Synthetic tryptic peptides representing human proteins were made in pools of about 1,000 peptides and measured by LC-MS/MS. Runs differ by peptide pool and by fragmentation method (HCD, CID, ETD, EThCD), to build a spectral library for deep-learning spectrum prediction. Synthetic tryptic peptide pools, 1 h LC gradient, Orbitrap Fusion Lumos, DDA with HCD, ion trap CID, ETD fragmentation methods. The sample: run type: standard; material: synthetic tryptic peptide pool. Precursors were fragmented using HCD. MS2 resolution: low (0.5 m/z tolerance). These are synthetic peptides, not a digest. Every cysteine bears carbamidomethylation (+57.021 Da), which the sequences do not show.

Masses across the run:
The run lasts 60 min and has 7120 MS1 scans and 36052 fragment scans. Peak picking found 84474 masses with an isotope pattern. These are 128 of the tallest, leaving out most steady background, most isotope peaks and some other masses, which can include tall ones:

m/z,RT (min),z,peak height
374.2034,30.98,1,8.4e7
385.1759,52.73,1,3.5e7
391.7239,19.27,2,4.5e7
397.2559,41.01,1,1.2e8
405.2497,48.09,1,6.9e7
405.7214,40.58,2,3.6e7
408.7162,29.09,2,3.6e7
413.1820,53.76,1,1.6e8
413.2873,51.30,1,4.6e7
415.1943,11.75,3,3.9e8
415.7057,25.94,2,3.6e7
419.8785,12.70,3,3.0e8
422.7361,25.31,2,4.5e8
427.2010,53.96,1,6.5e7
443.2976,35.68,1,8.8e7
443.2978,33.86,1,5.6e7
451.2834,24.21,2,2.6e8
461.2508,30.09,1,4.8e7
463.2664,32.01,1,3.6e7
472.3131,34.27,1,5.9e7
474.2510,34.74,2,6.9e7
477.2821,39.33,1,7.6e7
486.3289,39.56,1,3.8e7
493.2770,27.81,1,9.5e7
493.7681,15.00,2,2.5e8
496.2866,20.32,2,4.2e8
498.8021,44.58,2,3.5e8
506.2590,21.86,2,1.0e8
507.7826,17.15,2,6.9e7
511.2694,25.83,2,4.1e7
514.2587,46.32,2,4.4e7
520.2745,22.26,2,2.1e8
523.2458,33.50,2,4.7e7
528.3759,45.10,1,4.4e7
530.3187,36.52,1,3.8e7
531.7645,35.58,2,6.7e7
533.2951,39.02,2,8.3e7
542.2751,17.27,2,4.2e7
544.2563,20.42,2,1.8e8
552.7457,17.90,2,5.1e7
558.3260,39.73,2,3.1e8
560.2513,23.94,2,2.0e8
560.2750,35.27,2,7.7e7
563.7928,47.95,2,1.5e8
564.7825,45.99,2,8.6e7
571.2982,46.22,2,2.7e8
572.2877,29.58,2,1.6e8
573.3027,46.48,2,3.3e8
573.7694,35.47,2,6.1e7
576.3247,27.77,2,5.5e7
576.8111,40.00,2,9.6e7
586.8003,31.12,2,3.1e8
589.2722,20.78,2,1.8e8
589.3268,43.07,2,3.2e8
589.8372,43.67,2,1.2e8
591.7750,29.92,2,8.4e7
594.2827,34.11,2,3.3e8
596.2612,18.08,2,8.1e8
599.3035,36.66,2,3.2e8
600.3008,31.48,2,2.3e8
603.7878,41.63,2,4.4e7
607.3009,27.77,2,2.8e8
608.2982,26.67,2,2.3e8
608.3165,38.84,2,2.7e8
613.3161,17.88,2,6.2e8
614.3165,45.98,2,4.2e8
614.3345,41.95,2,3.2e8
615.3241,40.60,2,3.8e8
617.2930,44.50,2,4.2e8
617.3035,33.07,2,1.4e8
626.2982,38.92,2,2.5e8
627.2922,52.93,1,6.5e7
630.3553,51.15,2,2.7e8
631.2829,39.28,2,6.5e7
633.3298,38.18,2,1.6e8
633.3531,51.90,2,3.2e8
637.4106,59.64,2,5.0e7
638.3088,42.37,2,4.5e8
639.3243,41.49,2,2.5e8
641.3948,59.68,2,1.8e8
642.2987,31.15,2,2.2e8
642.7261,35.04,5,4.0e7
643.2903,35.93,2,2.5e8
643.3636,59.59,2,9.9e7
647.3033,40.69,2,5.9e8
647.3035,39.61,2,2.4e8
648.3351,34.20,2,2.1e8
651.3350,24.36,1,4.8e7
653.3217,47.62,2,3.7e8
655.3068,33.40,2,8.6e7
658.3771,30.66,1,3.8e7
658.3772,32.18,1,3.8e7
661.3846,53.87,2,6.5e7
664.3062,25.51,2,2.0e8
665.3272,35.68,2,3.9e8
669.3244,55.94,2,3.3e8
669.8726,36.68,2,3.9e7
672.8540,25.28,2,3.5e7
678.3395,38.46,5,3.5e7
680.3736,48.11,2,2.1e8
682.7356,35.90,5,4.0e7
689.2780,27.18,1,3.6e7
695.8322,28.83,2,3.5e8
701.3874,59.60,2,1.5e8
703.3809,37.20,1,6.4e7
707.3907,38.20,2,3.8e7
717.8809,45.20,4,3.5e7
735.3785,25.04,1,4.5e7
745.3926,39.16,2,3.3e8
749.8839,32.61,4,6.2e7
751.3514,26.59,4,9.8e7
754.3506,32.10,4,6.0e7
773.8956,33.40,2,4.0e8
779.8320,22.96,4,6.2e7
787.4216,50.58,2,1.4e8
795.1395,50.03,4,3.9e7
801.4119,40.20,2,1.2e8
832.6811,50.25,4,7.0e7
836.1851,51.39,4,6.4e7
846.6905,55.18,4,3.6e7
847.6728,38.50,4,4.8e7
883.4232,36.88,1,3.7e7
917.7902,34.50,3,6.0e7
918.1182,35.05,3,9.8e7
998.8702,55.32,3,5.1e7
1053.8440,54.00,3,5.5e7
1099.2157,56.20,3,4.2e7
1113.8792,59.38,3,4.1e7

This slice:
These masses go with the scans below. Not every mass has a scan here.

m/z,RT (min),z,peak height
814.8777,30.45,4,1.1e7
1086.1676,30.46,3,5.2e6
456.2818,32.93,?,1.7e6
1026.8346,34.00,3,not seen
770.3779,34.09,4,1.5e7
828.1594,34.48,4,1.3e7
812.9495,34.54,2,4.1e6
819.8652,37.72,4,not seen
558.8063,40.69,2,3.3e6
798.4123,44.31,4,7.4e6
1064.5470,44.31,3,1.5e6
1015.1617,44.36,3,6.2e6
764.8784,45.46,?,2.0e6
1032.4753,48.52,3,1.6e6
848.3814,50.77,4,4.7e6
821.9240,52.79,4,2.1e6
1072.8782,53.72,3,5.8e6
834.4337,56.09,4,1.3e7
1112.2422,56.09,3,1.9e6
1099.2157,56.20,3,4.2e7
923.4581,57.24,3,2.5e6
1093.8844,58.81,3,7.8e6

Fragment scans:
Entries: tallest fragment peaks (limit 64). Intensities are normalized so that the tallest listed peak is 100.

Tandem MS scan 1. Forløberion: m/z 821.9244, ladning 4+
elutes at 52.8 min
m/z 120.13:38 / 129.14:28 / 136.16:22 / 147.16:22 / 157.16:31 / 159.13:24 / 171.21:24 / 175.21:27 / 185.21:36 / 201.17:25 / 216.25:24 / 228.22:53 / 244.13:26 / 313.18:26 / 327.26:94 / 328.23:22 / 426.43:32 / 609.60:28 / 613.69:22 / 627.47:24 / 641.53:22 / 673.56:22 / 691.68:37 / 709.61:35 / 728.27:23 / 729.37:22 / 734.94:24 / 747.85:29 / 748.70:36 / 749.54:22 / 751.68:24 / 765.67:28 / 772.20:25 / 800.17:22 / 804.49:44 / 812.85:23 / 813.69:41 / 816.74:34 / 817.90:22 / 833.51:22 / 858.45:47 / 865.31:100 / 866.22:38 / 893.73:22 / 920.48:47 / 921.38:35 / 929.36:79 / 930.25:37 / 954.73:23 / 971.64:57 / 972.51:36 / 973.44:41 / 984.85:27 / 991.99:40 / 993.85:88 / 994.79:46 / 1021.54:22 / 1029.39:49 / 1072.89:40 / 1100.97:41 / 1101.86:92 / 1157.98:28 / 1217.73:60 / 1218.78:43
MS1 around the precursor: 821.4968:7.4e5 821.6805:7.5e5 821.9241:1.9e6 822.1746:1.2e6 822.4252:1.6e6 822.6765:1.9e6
Annotated peaks: 175.21 = y1, 627.47 = y10++, 747.85 = y12++, 865.31 = y14++, 929.36 = y15++, 993.85 = y16++, 1029.39 = y17++, 1100.97 = y19++, 1157.98 = y20++, 772.20 = y20+++, 185.21 = b2, 641.53 = b6, 858.45 = b8, 971.64 = b9, 813.69 = b16-H2O++, 244.13 = a3, 157.16 = a2 or y1-H2O, 1072.89 = y18++ or b20++, 120.13 = imm(F), 972.51 = b9 iso1
Leading candidate: ALSQLQCGLLGSAEQSFLQLEQENHSLKR
Certainty: 0.98

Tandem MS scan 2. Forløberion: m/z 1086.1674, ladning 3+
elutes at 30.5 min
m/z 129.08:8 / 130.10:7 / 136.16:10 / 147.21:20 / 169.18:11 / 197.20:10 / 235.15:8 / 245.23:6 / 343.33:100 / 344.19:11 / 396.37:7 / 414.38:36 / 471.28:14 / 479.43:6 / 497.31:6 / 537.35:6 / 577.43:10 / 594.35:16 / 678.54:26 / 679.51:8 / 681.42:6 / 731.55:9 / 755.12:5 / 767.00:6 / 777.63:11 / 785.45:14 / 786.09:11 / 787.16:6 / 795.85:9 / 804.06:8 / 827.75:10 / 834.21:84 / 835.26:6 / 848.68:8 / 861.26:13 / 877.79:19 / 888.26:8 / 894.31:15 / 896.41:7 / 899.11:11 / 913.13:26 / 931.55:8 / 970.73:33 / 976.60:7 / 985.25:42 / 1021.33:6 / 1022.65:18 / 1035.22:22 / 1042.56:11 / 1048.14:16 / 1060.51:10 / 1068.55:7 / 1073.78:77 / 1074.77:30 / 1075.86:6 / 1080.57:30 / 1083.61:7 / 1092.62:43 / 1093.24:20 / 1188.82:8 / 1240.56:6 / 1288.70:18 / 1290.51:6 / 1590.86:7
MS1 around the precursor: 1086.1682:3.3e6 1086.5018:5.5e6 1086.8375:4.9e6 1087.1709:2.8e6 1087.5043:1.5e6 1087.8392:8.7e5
Annotated peaks: 147.21 = y1, 343.33 = y3, 414.38 = y4, 577.43 = y5, 678.54 = y6, 777.63 = y7, 848.68 = y8, 976.60 = y9, 1073.78 = y10, 537.35 = y10++, 1188.82 = y11, 785.45 = y14++, 834.21 = y15++, 877.79 = y16++, 985.25 = y18++, 861.26 = y23+++, 1048.14 = y28+++, 931.55 = b8, 1060.51 = b9, 1288.70 = b11, 1590.86 = b14, 795.85 = b14++, 913.13 = b16++, 970.73 = b17++, 1035.22 = b18++, 1092.62 = b19++, 804.06 = b21+++, 1240.56 = b22++, 827.75 = b22+++, 1290.51 = b23++, 396.37 = y4-H2O, 1083.61 = b19-H2O++, 1042.56 = y19++ or b9-H2O, 1080.57 = precursor-H2O+++, 136.16 = imm(Y), 679.51 = y6 iso1, 1074.77 = y10 iso1
Leading candidate: DTQSEDRVELDSQSPHDEDPQAVTYAPVK
Certainty: 0.99

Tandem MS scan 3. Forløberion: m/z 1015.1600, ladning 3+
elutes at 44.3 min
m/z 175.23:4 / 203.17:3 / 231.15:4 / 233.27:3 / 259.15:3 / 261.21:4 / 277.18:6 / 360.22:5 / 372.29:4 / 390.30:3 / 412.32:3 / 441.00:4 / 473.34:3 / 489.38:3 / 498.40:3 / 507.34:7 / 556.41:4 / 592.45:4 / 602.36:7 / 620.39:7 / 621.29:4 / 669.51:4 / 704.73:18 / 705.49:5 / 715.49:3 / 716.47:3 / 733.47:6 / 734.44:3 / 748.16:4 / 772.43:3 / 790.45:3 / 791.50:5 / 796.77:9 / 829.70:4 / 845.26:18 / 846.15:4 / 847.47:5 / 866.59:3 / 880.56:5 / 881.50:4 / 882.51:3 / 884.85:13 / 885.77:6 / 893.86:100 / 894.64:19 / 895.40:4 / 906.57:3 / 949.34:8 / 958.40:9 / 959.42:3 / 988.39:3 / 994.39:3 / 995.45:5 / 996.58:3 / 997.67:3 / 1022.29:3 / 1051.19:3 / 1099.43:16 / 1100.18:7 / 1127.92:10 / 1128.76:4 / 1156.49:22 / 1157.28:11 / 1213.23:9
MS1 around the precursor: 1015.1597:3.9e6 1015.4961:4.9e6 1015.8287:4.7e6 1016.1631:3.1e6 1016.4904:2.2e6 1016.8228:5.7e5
Annotated peaks: 175.23 = y1, 880.56 = y7, 704.73 = y12++, 796.77 = y14++, 845.26 = y15++, 893.86 = y16++, 1022.29 = y18++, 1099.43 = y20++, 1127.92 = y21++, 1156.49 = y22++, 231.15 = b2, 360.22 = b3, 507.34 = b4, 620.39 = b5, 733.47 = b6, 790.45 = b7, 847.47 = b8, 949.34 = y17-H2O++, 602.36 = b5-H2O, 715.49 = b6-H2O, 772.43 = b7-H2O, 203.17 = a2, 958.40 = y17++ or b19-H2O++, 734.44 = b6 iso1
Leading candidate: TEEM(ox)LLGGPGQEPPPSPSLDDYVRSISR
Certainty: 0.99

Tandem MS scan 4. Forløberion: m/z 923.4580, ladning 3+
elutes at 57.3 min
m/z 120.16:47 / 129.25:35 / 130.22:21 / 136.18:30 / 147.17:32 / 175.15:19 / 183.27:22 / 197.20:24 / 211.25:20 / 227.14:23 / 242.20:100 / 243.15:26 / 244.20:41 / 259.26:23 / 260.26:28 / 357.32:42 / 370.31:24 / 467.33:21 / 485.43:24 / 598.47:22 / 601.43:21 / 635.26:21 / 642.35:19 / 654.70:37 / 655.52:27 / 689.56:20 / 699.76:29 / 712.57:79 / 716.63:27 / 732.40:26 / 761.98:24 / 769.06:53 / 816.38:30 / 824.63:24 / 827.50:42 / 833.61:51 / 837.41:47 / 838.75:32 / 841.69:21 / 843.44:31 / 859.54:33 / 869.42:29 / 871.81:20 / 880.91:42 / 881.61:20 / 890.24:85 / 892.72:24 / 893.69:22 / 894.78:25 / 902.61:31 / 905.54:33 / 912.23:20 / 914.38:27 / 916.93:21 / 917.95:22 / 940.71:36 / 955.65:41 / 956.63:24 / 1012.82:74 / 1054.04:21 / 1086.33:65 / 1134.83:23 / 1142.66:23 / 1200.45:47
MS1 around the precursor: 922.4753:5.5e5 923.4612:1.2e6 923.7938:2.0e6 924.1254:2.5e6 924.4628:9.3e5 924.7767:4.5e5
Annotated peaks: 147.17 = y1, 260.26 = y2, 712.57 = y8, 827.50 = y9, 940.71 = y10, 769.06 = y16++, 833.61 = y17++, 890.24 = y18++, 955.65 = y19++, 1012.82 = y20++, 1086.33 = y21++, 1142.66 = y22++, 1200.45 = y23++, 843.44 = y24+++, 242.20 = b3, 370.31 = b4, 485.43 = b5, 598.47 = b6, 859.54 = b8, 824.63 = y17-H2O++, 467.33 = b5-H2O, 129.25 = b2 or y1-H2O, 1134.83 = y12 or b22++, 917.95 = precursor-H2O+++
Leading candidate: GALQDLM(ox)NMLELDSSGHLDGPGGAILK
Certainty: 0.80
Other candidates: GALQDLMNM(ox)LELDSSGHLDGPGGAILK 0.15

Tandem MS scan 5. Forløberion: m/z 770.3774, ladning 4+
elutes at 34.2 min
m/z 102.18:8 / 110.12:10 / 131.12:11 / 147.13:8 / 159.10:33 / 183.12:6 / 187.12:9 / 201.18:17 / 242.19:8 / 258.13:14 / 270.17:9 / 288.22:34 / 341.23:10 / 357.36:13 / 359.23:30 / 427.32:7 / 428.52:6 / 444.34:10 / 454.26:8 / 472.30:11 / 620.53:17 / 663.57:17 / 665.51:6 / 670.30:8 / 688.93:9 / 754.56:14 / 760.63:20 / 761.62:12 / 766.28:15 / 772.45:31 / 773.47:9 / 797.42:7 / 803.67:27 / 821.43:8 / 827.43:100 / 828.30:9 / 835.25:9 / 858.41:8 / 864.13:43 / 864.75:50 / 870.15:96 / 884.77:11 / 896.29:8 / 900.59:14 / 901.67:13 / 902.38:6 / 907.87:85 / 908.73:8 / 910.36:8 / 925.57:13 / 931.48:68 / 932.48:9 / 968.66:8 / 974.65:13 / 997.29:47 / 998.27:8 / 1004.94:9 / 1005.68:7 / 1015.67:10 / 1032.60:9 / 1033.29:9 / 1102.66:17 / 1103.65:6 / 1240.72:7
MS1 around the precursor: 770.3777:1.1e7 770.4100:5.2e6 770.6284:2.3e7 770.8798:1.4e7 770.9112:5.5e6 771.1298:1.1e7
Annotated peaks: 772.45 = y6, 900.59 = y8, 1102.66 = y10, 620.53 = y11++, 997.29 = y18++, 760.63 = y21+++, 803.67 = y22+++, 827.43 = y23+++, 870.15 = y24+++, 907.87 = y25+++, 931.48 = y26+++, 288.22 = b3, 359.23 = b4, 472.30 = b5, 270.17 = b3-H2O, 341.23 = b4-H2O, 454.26 = b5-H2O, 131.12 = a2, 444.34 = a5 or b9++, 688.93 = y19+++ or b20+++, 884.77 = y16++ or b17++, 1015.67 = y9 or b10, 1032.60 = y19++ or b20++, 766.28 = precursor-H2O++++, 110.12 = imm(H), 773.47 = y6 iso1, 1103.65 = y10 iso1
Leading candidate: TGEALQAESQAPKELSQAHSDGAPLWNSR
Certainty: 0.99

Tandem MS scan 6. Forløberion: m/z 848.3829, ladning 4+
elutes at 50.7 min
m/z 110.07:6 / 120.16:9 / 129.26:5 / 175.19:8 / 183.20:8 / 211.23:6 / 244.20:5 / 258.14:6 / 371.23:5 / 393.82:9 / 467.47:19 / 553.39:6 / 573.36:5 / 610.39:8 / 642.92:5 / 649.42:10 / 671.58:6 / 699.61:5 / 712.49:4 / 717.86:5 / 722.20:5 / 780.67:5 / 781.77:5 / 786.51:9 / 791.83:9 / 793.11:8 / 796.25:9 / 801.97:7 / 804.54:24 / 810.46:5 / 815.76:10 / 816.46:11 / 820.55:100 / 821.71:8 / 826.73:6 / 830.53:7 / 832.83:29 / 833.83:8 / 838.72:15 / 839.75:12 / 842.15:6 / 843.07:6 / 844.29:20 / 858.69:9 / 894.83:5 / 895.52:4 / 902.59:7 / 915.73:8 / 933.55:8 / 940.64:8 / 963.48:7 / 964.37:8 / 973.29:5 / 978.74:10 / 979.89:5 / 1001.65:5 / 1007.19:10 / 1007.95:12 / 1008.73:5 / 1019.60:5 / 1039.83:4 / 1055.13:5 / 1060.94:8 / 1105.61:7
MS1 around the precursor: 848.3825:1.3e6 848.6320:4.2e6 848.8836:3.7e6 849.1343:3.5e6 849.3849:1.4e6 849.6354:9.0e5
Annotated peaks: 175.19 = y1, 649.42 = y5, 786.51 = y6, 393.82 = y6++, 933.55 = y7, 467.47 = y7++, 1105.61 = y9, 838.72 = y14++, 963.48 = y16++, 1007.19 = y17++, 791.83 = y20+++, 1007.95 = y26+++, 211.23 = b2, 371.23 = b3, 573.36 = b5, 1019.60 = b9, 801.97 = b14++, 858.69 = b15++, 793.11 = b14-H2O++, 183.20 = a2, 844.29 = precursor-H2O++++, 110.07 = imm(H), 120.16 = imm(F)
Leading candidate: LPCSDNCTALM(ox)VSHILQSELGDFHEETDR
Certainty: 0.99

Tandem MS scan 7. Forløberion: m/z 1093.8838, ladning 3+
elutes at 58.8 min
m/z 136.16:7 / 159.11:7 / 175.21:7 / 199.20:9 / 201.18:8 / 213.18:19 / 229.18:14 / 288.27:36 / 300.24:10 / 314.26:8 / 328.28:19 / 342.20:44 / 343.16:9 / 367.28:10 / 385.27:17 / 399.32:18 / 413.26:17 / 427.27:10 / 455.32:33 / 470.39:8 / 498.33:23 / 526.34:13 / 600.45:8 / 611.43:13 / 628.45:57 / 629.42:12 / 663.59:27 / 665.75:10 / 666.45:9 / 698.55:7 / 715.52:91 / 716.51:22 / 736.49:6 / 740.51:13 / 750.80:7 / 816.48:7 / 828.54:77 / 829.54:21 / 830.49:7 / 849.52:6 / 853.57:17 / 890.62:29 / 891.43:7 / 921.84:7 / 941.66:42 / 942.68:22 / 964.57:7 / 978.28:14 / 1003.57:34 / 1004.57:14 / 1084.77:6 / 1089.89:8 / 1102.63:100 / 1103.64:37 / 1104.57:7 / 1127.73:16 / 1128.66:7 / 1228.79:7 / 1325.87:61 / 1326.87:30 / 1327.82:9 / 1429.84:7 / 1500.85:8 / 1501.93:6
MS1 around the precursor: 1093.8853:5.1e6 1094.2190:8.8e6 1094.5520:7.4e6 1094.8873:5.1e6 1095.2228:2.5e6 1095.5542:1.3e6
Annotated peaks: 288.27 = y2, 628.45 = y5, 715.52 = y6, 828.54 = y7, 941.66 = y8, 1127.73 = y9, 1228.79 = y10, 1325.87 = y11, 663.59 = y11++, 1089.89 = y19++, 1003.57 = b9, 1102.63 = b10, 600.45 = b11++, 1429.84 = b13, 1500.85 = b14, 921.84 = b17++, 978.28 = b18++, 385.27 = y3-H2O, 611.43 = y5-NH3, 698.55 = y6-NH3, 736.49 = b7-NH3, 890.62 = y15++ or b8, 136.16 = imm(Y), 159.11 = imm(W), 629.42 = y5 iso1, 716.51 = y6 iso1, 829.54 = y7 iso1, 942.68 = y8 iso1, 1004.57 = b9 iso1, 1103.64 = b10 iso1, 1128.66 = y9 iso1, 1501.93 = b14 iso1
Leading candidate: SSYDAQTHLVPMVAPDELPTWILSPQDLR
Certainty: 0.99

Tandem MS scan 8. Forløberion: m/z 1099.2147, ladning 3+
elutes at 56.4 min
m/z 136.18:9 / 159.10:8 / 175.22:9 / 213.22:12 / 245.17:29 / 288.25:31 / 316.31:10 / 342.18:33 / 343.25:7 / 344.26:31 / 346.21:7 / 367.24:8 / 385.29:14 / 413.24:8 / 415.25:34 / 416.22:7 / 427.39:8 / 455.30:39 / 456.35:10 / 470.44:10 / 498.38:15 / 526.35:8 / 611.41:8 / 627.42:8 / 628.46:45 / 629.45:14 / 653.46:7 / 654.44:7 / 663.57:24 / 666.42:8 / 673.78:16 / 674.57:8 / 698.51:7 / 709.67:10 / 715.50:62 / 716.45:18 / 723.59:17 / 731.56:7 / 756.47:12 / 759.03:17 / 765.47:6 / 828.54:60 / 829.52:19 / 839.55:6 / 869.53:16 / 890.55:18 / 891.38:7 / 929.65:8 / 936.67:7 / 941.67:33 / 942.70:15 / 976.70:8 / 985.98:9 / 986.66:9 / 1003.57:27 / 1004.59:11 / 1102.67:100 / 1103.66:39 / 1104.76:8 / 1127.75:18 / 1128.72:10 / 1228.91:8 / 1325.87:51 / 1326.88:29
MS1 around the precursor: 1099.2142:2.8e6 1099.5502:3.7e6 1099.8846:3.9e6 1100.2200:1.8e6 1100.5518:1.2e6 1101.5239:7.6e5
Compared with scan 7, this peptide measures about 15.99 Da heavier. Shared peaks include scan 7's y5, y6, y7, y8, y9, y10, y11 and y11++. Shifted by that mass, divided by the ion's charge: scan 7's b17++ to 929.65, b18++ to 985.98.
Annotated peaks: 288.25 = y2, 628.46 = y5, 715.50 = y6, 828.54 = y7, 941.67 = y8, 1127.75 = y9, 1228.91 = y10, 1325.87 = y11, 663.57 = y11++, 1003.57 = b9, 1102.67 = b10, 673.78 = b12++, 723.59 = b13++, 759.03 = b14++, 929.65 = b17++, 985.98 = b18++, 385.29 = y3-H2O, 611.41 = y5-NH3, 698.51 = y6-NH3, 175.22 = y1 or b2, 890.55 = b8 or y15++, 136.18 = imm(Y), 159.10 = imm(W), 629.45 = y5 iso1, 716.45 = y6 iso1, 829.52 = y7 iso1, 942.70 = y8 iso1, 1004.59 = b9 iso1, 1103.66 = b10 iso1, 1128.72 = y9 iso1, 1326.88 = y11 iso1
Leading candidate: SSYDAQTHLVPM(ox)VAPDELPTWILSPQDLR
Certainty: 0.99

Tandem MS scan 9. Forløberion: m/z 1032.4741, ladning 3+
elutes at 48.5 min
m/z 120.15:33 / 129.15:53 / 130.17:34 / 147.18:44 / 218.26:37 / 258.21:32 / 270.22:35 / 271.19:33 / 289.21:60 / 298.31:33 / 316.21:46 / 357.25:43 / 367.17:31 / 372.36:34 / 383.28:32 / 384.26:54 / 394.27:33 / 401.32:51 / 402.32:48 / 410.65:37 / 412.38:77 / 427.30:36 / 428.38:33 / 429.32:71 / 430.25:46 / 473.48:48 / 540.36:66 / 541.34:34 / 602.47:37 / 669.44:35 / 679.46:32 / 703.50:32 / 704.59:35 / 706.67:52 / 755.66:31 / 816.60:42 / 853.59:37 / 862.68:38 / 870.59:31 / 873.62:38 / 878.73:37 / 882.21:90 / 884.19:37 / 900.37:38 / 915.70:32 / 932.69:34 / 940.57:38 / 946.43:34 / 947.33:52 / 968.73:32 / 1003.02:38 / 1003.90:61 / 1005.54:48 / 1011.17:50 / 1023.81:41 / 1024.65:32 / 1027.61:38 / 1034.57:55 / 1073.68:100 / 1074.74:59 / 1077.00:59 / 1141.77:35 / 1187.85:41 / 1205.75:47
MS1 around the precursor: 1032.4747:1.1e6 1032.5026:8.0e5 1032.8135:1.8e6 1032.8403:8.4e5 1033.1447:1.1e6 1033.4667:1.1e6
Annotated peaks: 147.18 = y1, 218.26 = y2, 289.21 = y3, 402.32 = y4, 473.48 = y5, 602.47 = y6, 703.50 = y7, 816.60 = y8, 1073.68 = y10, 706.67 = y13++, 853.59 = y15++, 882.21 = y16++, 129.15 = y1-H2O, 1003.02 = y18++ or b17-H2O++, 120.15 = imm(F), 1074.74 = y10 iso1
Leading candidate: GNLQEECEMLEGFFSHNPCLTEAIAAK
Certainty: 0.99

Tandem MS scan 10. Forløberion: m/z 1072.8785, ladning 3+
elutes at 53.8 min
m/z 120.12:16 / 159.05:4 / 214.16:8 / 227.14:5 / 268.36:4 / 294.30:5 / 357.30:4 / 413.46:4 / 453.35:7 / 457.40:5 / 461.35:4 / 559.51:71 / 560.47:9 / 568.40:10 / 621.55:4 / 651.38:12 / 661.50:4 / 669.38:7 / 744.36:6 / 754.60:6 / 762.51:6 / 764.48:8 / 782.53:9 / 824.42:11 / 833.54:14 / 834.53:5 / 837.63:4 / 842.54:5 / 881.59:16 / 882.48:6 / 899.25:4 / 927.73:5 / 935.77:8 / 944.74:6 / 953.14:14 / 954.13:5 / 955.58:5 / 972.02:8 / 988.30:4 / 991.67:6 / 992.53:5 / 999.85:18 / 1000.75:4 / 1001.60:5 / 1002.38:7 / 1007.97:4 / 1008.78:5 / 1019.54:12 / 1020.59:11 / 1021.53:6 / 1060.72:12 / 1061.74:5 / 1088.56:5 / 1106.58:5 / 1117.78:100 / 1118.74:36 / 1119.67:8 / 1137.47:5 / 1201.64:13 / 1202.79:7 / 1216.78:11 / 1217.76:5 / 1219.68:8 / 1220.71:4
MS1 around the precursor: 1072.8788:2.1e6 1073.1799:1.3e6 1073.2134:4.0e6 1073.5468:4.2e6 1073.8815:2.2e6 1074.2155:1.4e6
Annotated peaks: 461.35 = y4, 661.50 = y6, 824.42 = y7, 1117.78 = y10, 559.51 = y10++, 1216.78 = y11, 837.63 = y15++, 999.85 = y19++, 457.40 = b4, 762.51 = b7, 833.54 = b8, 1019.54 = b9, 1106.58 = b10, 1219.68 = b11, 944.74 = b18++, 357.30 = y3-NH3, 1088.56 = b10-H2O, 1201.64 = b11-H2O, 159.05 = imm(W), 834.53 = b8 iso1, 1118.74 = y10 iso1, 1202.79 = b11-H2O iso1, 1217.76 = y11 iso1, 1220.71 = b11 iso1
Leading candidate: M(ox)HATFSAAWSLPGLGQDTLVPPVYTVSQAR
Certainty: 0.99

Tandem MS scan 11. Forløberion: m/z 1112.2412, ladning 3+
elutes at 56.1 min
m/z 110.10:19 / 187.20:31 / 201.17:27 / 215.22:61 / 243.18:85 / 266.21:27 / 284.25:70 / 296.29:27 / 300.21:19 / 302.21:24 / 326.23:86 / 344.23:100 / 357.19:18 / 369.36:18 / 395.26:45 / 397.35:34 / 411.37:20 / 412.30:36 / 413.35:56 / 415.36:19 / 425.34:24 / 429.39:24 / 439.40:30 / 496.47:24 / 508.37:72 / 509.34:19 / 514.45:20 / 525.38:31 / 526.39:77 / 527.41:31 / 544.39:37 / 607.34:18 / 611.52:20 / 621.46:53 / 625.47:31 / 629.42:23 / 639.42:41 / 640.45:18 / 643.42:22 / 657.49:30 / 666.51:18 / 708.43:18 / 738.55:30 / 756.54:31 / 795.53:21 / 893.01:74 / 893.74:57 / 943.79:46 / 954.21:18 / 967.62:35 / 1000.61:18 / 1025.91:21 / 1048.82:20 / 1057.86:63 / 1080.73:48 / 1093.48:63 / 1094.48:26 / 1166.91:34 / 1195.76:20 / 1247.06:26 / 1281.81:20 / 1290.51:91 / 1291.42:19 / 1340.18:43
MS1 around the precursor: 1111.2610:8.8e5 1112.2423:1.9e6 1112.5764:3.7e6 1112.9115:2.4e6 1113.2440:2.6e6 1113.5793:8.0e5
Annotated peaks: 284.25 = y2, 412.30 = y3, 525.38 = y4, 967.62 = y8, 1080.73 = y9, 1195.76 = y10, 893.01 = y15++, 943.79 = y16++, 1000.61 = y17++, 1057.86 = y18++, 1093.48 = y19++, 1166.91 = y20++, 1247.06 = y21++, 1290.51 = y22++, 243.18 = b2, 344.23 = b3, 544.39 = b5, 657.49 = b6, 756.54 = b7, 611.52 = b11++, 266.21 = y2-H2O, 508.37 = y4-NH3, 621.46 = y5-NH3, 1048.82 = y18-H2O++, 326.23 = b3-H2O, 526.39 = b5-H2O, 639.42 = b6-H2O, 738.55 = b7-H2O, 215.22 = a2, 429.39 = a4, 629.42 = a6 or y16+++, 110.10 = imm(H), 509.34 = y4-NH3 iso1, 527.41 = b5-H2O iso1, 640.45 = b6-H2O iso1
Leading candidate: LETLSLVSCFANNTPLEHLDLSQNLLQHK
Certainty: 0.99

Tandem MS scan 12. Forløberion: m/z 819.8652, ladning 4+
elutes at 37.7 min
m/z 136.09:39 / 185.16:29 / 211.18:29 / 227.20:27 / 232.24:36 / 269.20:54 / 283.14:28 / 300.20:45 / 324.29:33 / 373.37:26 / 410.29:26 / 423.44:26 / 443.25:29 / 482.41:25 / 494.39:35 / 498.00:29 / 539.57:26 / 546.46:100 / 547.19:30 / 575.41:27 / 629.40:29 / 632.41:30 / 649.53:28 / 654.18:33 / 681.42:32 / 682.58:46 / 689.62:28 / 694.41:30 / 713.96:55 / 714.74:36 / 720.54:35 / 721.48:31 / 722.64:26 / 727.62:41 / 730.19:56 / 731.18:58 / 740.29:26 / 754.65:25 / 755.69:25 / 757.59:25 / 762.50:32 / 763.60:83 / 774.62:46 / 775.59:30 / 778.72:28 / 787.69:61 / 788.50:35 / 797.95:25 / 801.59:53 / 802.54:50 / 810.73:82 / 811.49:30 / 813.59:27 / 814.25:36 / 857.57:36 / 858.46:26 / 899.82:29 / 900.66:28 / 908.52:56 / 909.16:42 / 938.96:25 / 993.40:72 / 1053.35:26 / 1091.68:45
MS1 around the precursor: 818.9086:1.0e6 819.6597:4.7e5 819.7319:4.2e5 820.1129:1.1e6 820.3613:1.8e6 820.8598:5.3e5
Annotated peaks: 232.24 = y2, 494.39 = y4, 694.41 = y6, 857.57 = y7, 498.00 = y8++, 1091.68 = y9, 632.41 = y11++, 713.96 = y12++, 763.60 = y13++, 938.96 = y25+++, 993.40 = y26+++, 300.20 = b3, 539.57 = b9++, 654.18 = b12++, 689.62 = b13++, 740.29 = b14++, 283.14 = b3-NH3, 136.09 = imm(Y)
Leading candidate: NGQYGCHPYAGTATCLVYGDPHYVTFDGR
Certainty: 0.99

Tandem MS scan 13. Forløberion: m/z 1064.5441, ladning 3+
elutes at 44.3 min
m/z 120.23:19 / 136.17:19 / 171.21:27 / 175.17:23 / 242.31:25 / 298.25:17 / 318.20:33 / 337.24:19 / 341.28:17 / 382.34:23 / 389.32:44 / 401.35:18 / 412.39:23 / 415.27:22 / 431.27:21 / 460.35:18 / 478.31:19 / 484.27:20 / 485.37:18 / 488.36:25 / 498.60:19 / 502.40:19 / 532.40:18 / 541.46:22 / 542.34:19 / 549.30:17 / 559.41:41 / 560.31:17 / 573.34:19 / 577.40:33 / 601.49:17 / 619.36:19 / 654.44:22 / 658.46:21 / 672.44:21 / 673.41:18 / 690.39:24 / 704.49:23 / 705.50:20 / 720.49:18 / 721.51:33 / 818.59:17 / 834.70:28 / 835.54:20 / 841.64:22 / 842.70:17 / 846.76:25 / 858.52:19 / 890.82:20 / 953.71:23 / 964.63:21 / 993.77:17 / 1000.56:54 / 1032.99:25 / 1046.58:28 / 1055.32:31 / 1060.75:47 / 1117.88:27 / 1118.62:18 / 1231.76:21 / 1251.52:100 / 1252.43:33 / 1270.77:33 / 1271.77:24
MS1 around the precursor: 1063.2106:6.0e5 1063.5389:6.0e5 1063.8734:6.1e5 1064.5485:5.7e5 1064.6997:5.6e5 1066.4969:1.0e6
Annotated peaks: 175.17 = y1, 401.35 = y3, 658.46 = y5, 953.71 = y8, 1270.77 = y11, 1060.75 = y18++, 1251.52 = y22++, 171.21 = b2, 242.31 = b3, 577.40 = b6, 690.39 = b7, 412.39 = b5-H2O, 672.44 = b7-H2O, 120.23 = imm(F), 136.17 = imm(Y), 1271.77 = y11 iso1
Leading candidate: AVASTFIPGLN(deam)PQNPHYIPGYTGHCPLLR
Certainty: 0.40
Other candidates: AVASTFIPGLNPQ(deam)NPHYIPGYTGHCPLLR 0.30; AVASTFIPGLNPQN(deam)PHYIPGYTGHCPLLR 0.25

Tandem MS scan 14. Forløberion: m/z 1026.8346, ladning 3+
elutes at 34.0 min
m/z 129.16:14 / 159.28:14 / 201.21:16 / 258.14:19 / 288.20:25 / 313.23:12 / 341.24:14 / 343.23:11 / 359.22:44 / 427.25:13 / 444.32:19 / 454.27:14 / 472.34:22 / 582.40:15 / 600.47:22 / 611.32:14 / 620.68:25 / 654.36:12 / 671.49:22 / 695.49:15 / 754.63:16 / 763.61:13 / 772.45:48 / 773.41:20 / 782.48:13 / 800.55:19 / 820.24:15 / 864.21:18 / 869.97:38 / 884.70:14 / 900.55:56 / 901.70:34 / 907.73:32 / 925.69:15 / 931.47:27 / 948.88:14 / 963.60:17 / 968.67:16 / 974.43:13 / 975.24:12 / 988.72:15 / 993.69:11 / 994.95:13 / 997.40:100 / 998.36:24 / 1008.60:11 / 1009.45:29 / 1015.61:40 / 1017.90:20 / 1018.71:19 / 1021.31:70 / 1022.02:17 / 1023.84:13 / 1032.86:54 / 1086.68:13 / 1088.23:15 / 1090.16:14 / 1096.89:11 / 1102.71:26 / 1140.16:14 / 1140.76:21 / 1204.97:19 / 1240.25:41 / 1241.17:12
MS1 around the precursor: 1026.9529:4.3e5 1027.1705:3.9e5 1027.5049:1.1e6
Same neutral mass as scan 5, at another charge and at about the same time. Recurring here: that scan's b5, y6, y8, y10, y18++, y24+++, y25+++ and y26+++.
Annotated peaks: 772.45 = y6, 900.55 = y8, 1102.71 = y10, 763.61 = y14++, 820.24 = y15++, 884.70 = y16++, 948.88 = y17++, 997.40 = y18++, 1096.89 = y20++, 1140.16 = y21++, 1204.97 = y22++, 1240.25 = y23++, 869.97 = y24+++, 907.73 = y25+++, 931.47 = y26+++, 974.43 = y27+++, 288.20 = b3, 359.22 = b4, 472.34 = b5, 600.47 = b6, 671.49 = b7, 800.55 = b8, 1086.68 = b11, 1090.16 = b21++, 341.24 = b4-H2O, 454.27 = b5-H2O, 582.40 = b6-H2O, 654.36 = b7-NH3, 782.48 = b8-H2O, 444.32 = a5 or b9++, 1015.61 = y9 or b10, 1023.84 = b20-H2O++ or y19-H2O++, 1032.86 = y19++ or b20++, 1021.31 = precursor-H2O+++, 159.28 = imm(W), 773.41 = y6 iso1, 901.70 = y8 iso1
Leading candidate: TGEALQAESQAPKELSQAHSDGAPLWNSR
Certainty: 0.99

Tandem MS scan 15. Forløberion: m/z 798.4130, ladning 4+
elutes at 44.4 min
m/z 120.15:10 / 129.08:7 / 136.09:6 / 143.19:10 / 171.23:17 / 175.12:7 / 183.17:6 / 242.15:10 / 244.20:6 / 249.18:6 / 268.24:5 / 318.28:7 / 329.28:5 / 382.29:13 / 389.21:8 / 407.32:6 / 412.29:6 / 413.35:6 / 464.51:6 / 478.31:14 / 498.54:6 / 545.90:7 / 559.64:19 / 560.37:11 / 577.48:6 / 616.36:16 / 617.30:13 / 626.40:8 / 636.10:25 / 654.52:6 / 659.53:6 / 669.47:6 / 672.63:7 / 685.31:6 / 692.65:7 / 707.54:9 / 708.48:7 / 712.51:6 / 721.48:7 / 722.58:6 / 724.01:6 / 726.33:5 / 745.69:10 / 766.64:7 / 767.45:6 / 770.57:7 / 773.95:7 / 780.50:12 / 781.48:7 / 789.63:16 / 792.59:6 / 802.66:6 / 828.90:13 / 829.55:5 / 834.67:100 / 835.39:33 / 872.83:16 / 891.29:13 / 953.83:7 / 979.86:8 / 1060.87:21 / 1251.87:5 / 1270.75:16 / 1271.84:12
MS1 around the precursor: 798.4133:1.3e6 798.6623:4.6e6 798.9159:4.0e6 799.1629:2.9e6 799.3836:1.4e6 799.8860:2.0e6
Annotated peaks: 175.12 = y1, 498.54 = y4, 1270.75 = y11, 636.10 = y11++, 692.65 = y12++, 773.95 = y13++, 891.29 = y15++, 1060.87 = y18++, 707.54 = y18+++, 834.67 = y22+++, 171.23 = b2, 242.15 = b3, 329.28 = b4, 577.48 = b6, 835.39 = y7-NH3, 412.29 = b5-H2O, 143.19 = a2, 745.69 = b15-H2O++ or y19+++, 120.15 = imm(F), 136.09 = imm(Y), 1271.84 = y11 iso1
Leading candidate: AVASTFIPGLNPQNPHYIPGYTGHCPLLR
Certainty: 0.99

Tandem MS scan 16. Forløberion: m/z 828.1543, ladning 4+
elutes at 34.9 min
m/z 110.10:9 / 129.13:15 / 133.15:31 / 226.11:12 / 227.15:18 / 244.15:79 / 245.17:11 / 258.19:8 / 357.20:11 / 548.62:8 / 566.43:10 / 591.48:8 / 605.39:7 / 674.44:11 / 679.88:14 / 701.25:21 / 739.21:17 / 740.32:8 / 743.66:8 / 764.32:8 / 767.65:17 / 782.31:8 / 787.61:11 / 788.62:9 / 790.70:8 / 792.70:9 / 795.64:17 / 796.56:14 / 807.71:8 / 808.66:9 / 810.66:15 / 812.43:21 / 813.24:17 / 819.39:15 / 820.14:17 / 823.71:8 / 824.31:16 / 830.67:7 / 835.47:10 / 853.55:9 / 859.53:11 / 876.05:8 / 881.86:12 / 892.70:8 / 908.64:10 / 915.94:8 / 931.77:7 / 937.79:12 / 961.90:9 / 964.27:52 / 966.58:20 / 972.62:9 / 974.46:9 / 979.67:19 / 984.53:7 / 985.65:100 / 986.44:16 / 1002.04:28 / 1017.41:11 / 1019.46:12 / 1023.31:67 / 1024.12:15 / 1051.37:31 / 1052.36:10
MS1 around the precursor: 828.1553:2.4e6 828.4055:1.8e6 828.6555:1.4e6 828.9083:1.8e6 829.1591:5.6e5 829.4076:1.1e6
Annotated peaks: 674.44 = y6, 787.61 = y7, 972.62 = y9, 881.86 = y15++, 1051.37 = y18++, 701.25 = y18+++, 1023.31 = y27+++, 244.15 = b2, 357.20 = b3, 605.39 = b11++, 129.13 = y1-H2O, 258.19 = y2-H2O, 226.11 = b2-H2O, 227.15 = b2-NH3, 823.71 = precursor-H2O++++, 110.10 = imm(H)
Leading candidate: DQLGSSFHSHLPELHM(ox)FQTEGKIGNQVEK
Certainty: 0.98

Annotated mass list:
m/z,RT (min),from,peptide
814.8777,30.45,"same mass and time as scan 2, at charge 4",DTQSEDRVELDSQSPHDEDPQAVTYAPVK
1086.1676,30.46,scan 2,DTQSEDRVELDSQSPHDEDPQAVTYAPVK
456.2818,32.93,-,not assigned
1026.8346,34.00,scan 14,TGEALQAESQAPKELSQAHSDGAPLWNSR
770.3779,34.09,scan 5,TGEALQAESQAPKELSQAHSDGAPLWNSR
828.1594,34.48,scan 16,DQLGSSFHSHLPELHM(ox)FQTEGKIGNQVEK
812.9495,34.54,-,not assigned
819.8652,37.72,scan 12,NGQYGCHPYAGTATCLVYGDPHYVTFDGR
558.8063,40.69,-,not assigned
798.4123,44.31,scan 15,AVASTFIPGLNPQNPHYIPGYTGHCPLLR
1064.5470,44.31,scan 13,AVASTFIPGLN(deam)PQNPHYIPGYTGHCPLLR (site uncertain)
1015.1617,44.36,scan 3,TEEM(ox)LLGGPGQEPPPSPSLDDYVRSISR
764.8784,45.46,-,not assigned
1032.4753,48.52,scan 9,GNLQEECEMLEGFFSHNPCLTEAIAAK
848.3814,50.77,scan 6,LPCSDNCTALM(ox)VSHILQSELGDFHEETDR
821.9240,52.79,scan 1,ALSQLQCGLLGSAEQSFLQLEQENHSLKR
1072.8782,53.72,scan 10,M(ox)HATFSAAWSLPGLGQDTLVPPVYTVSQAR
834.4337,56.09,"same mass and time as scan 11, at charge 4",LETLSLVSCFANNTPLEHLDLSQNLLQHK
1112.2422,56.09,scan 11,LETLSLVSCFANNTPLEHLDLSQNLLQHK
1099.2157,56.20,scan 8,SSYDAQTHLVPM(ox)VAPDELPTWILSPQDLR
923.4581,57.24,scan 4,GALQDLM(ox)NMLELDSSGHLDGPGGAILK (site uncertain)
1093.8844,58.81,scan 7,SSYDAQTHLVPMVAPDELPTWILSPQDLR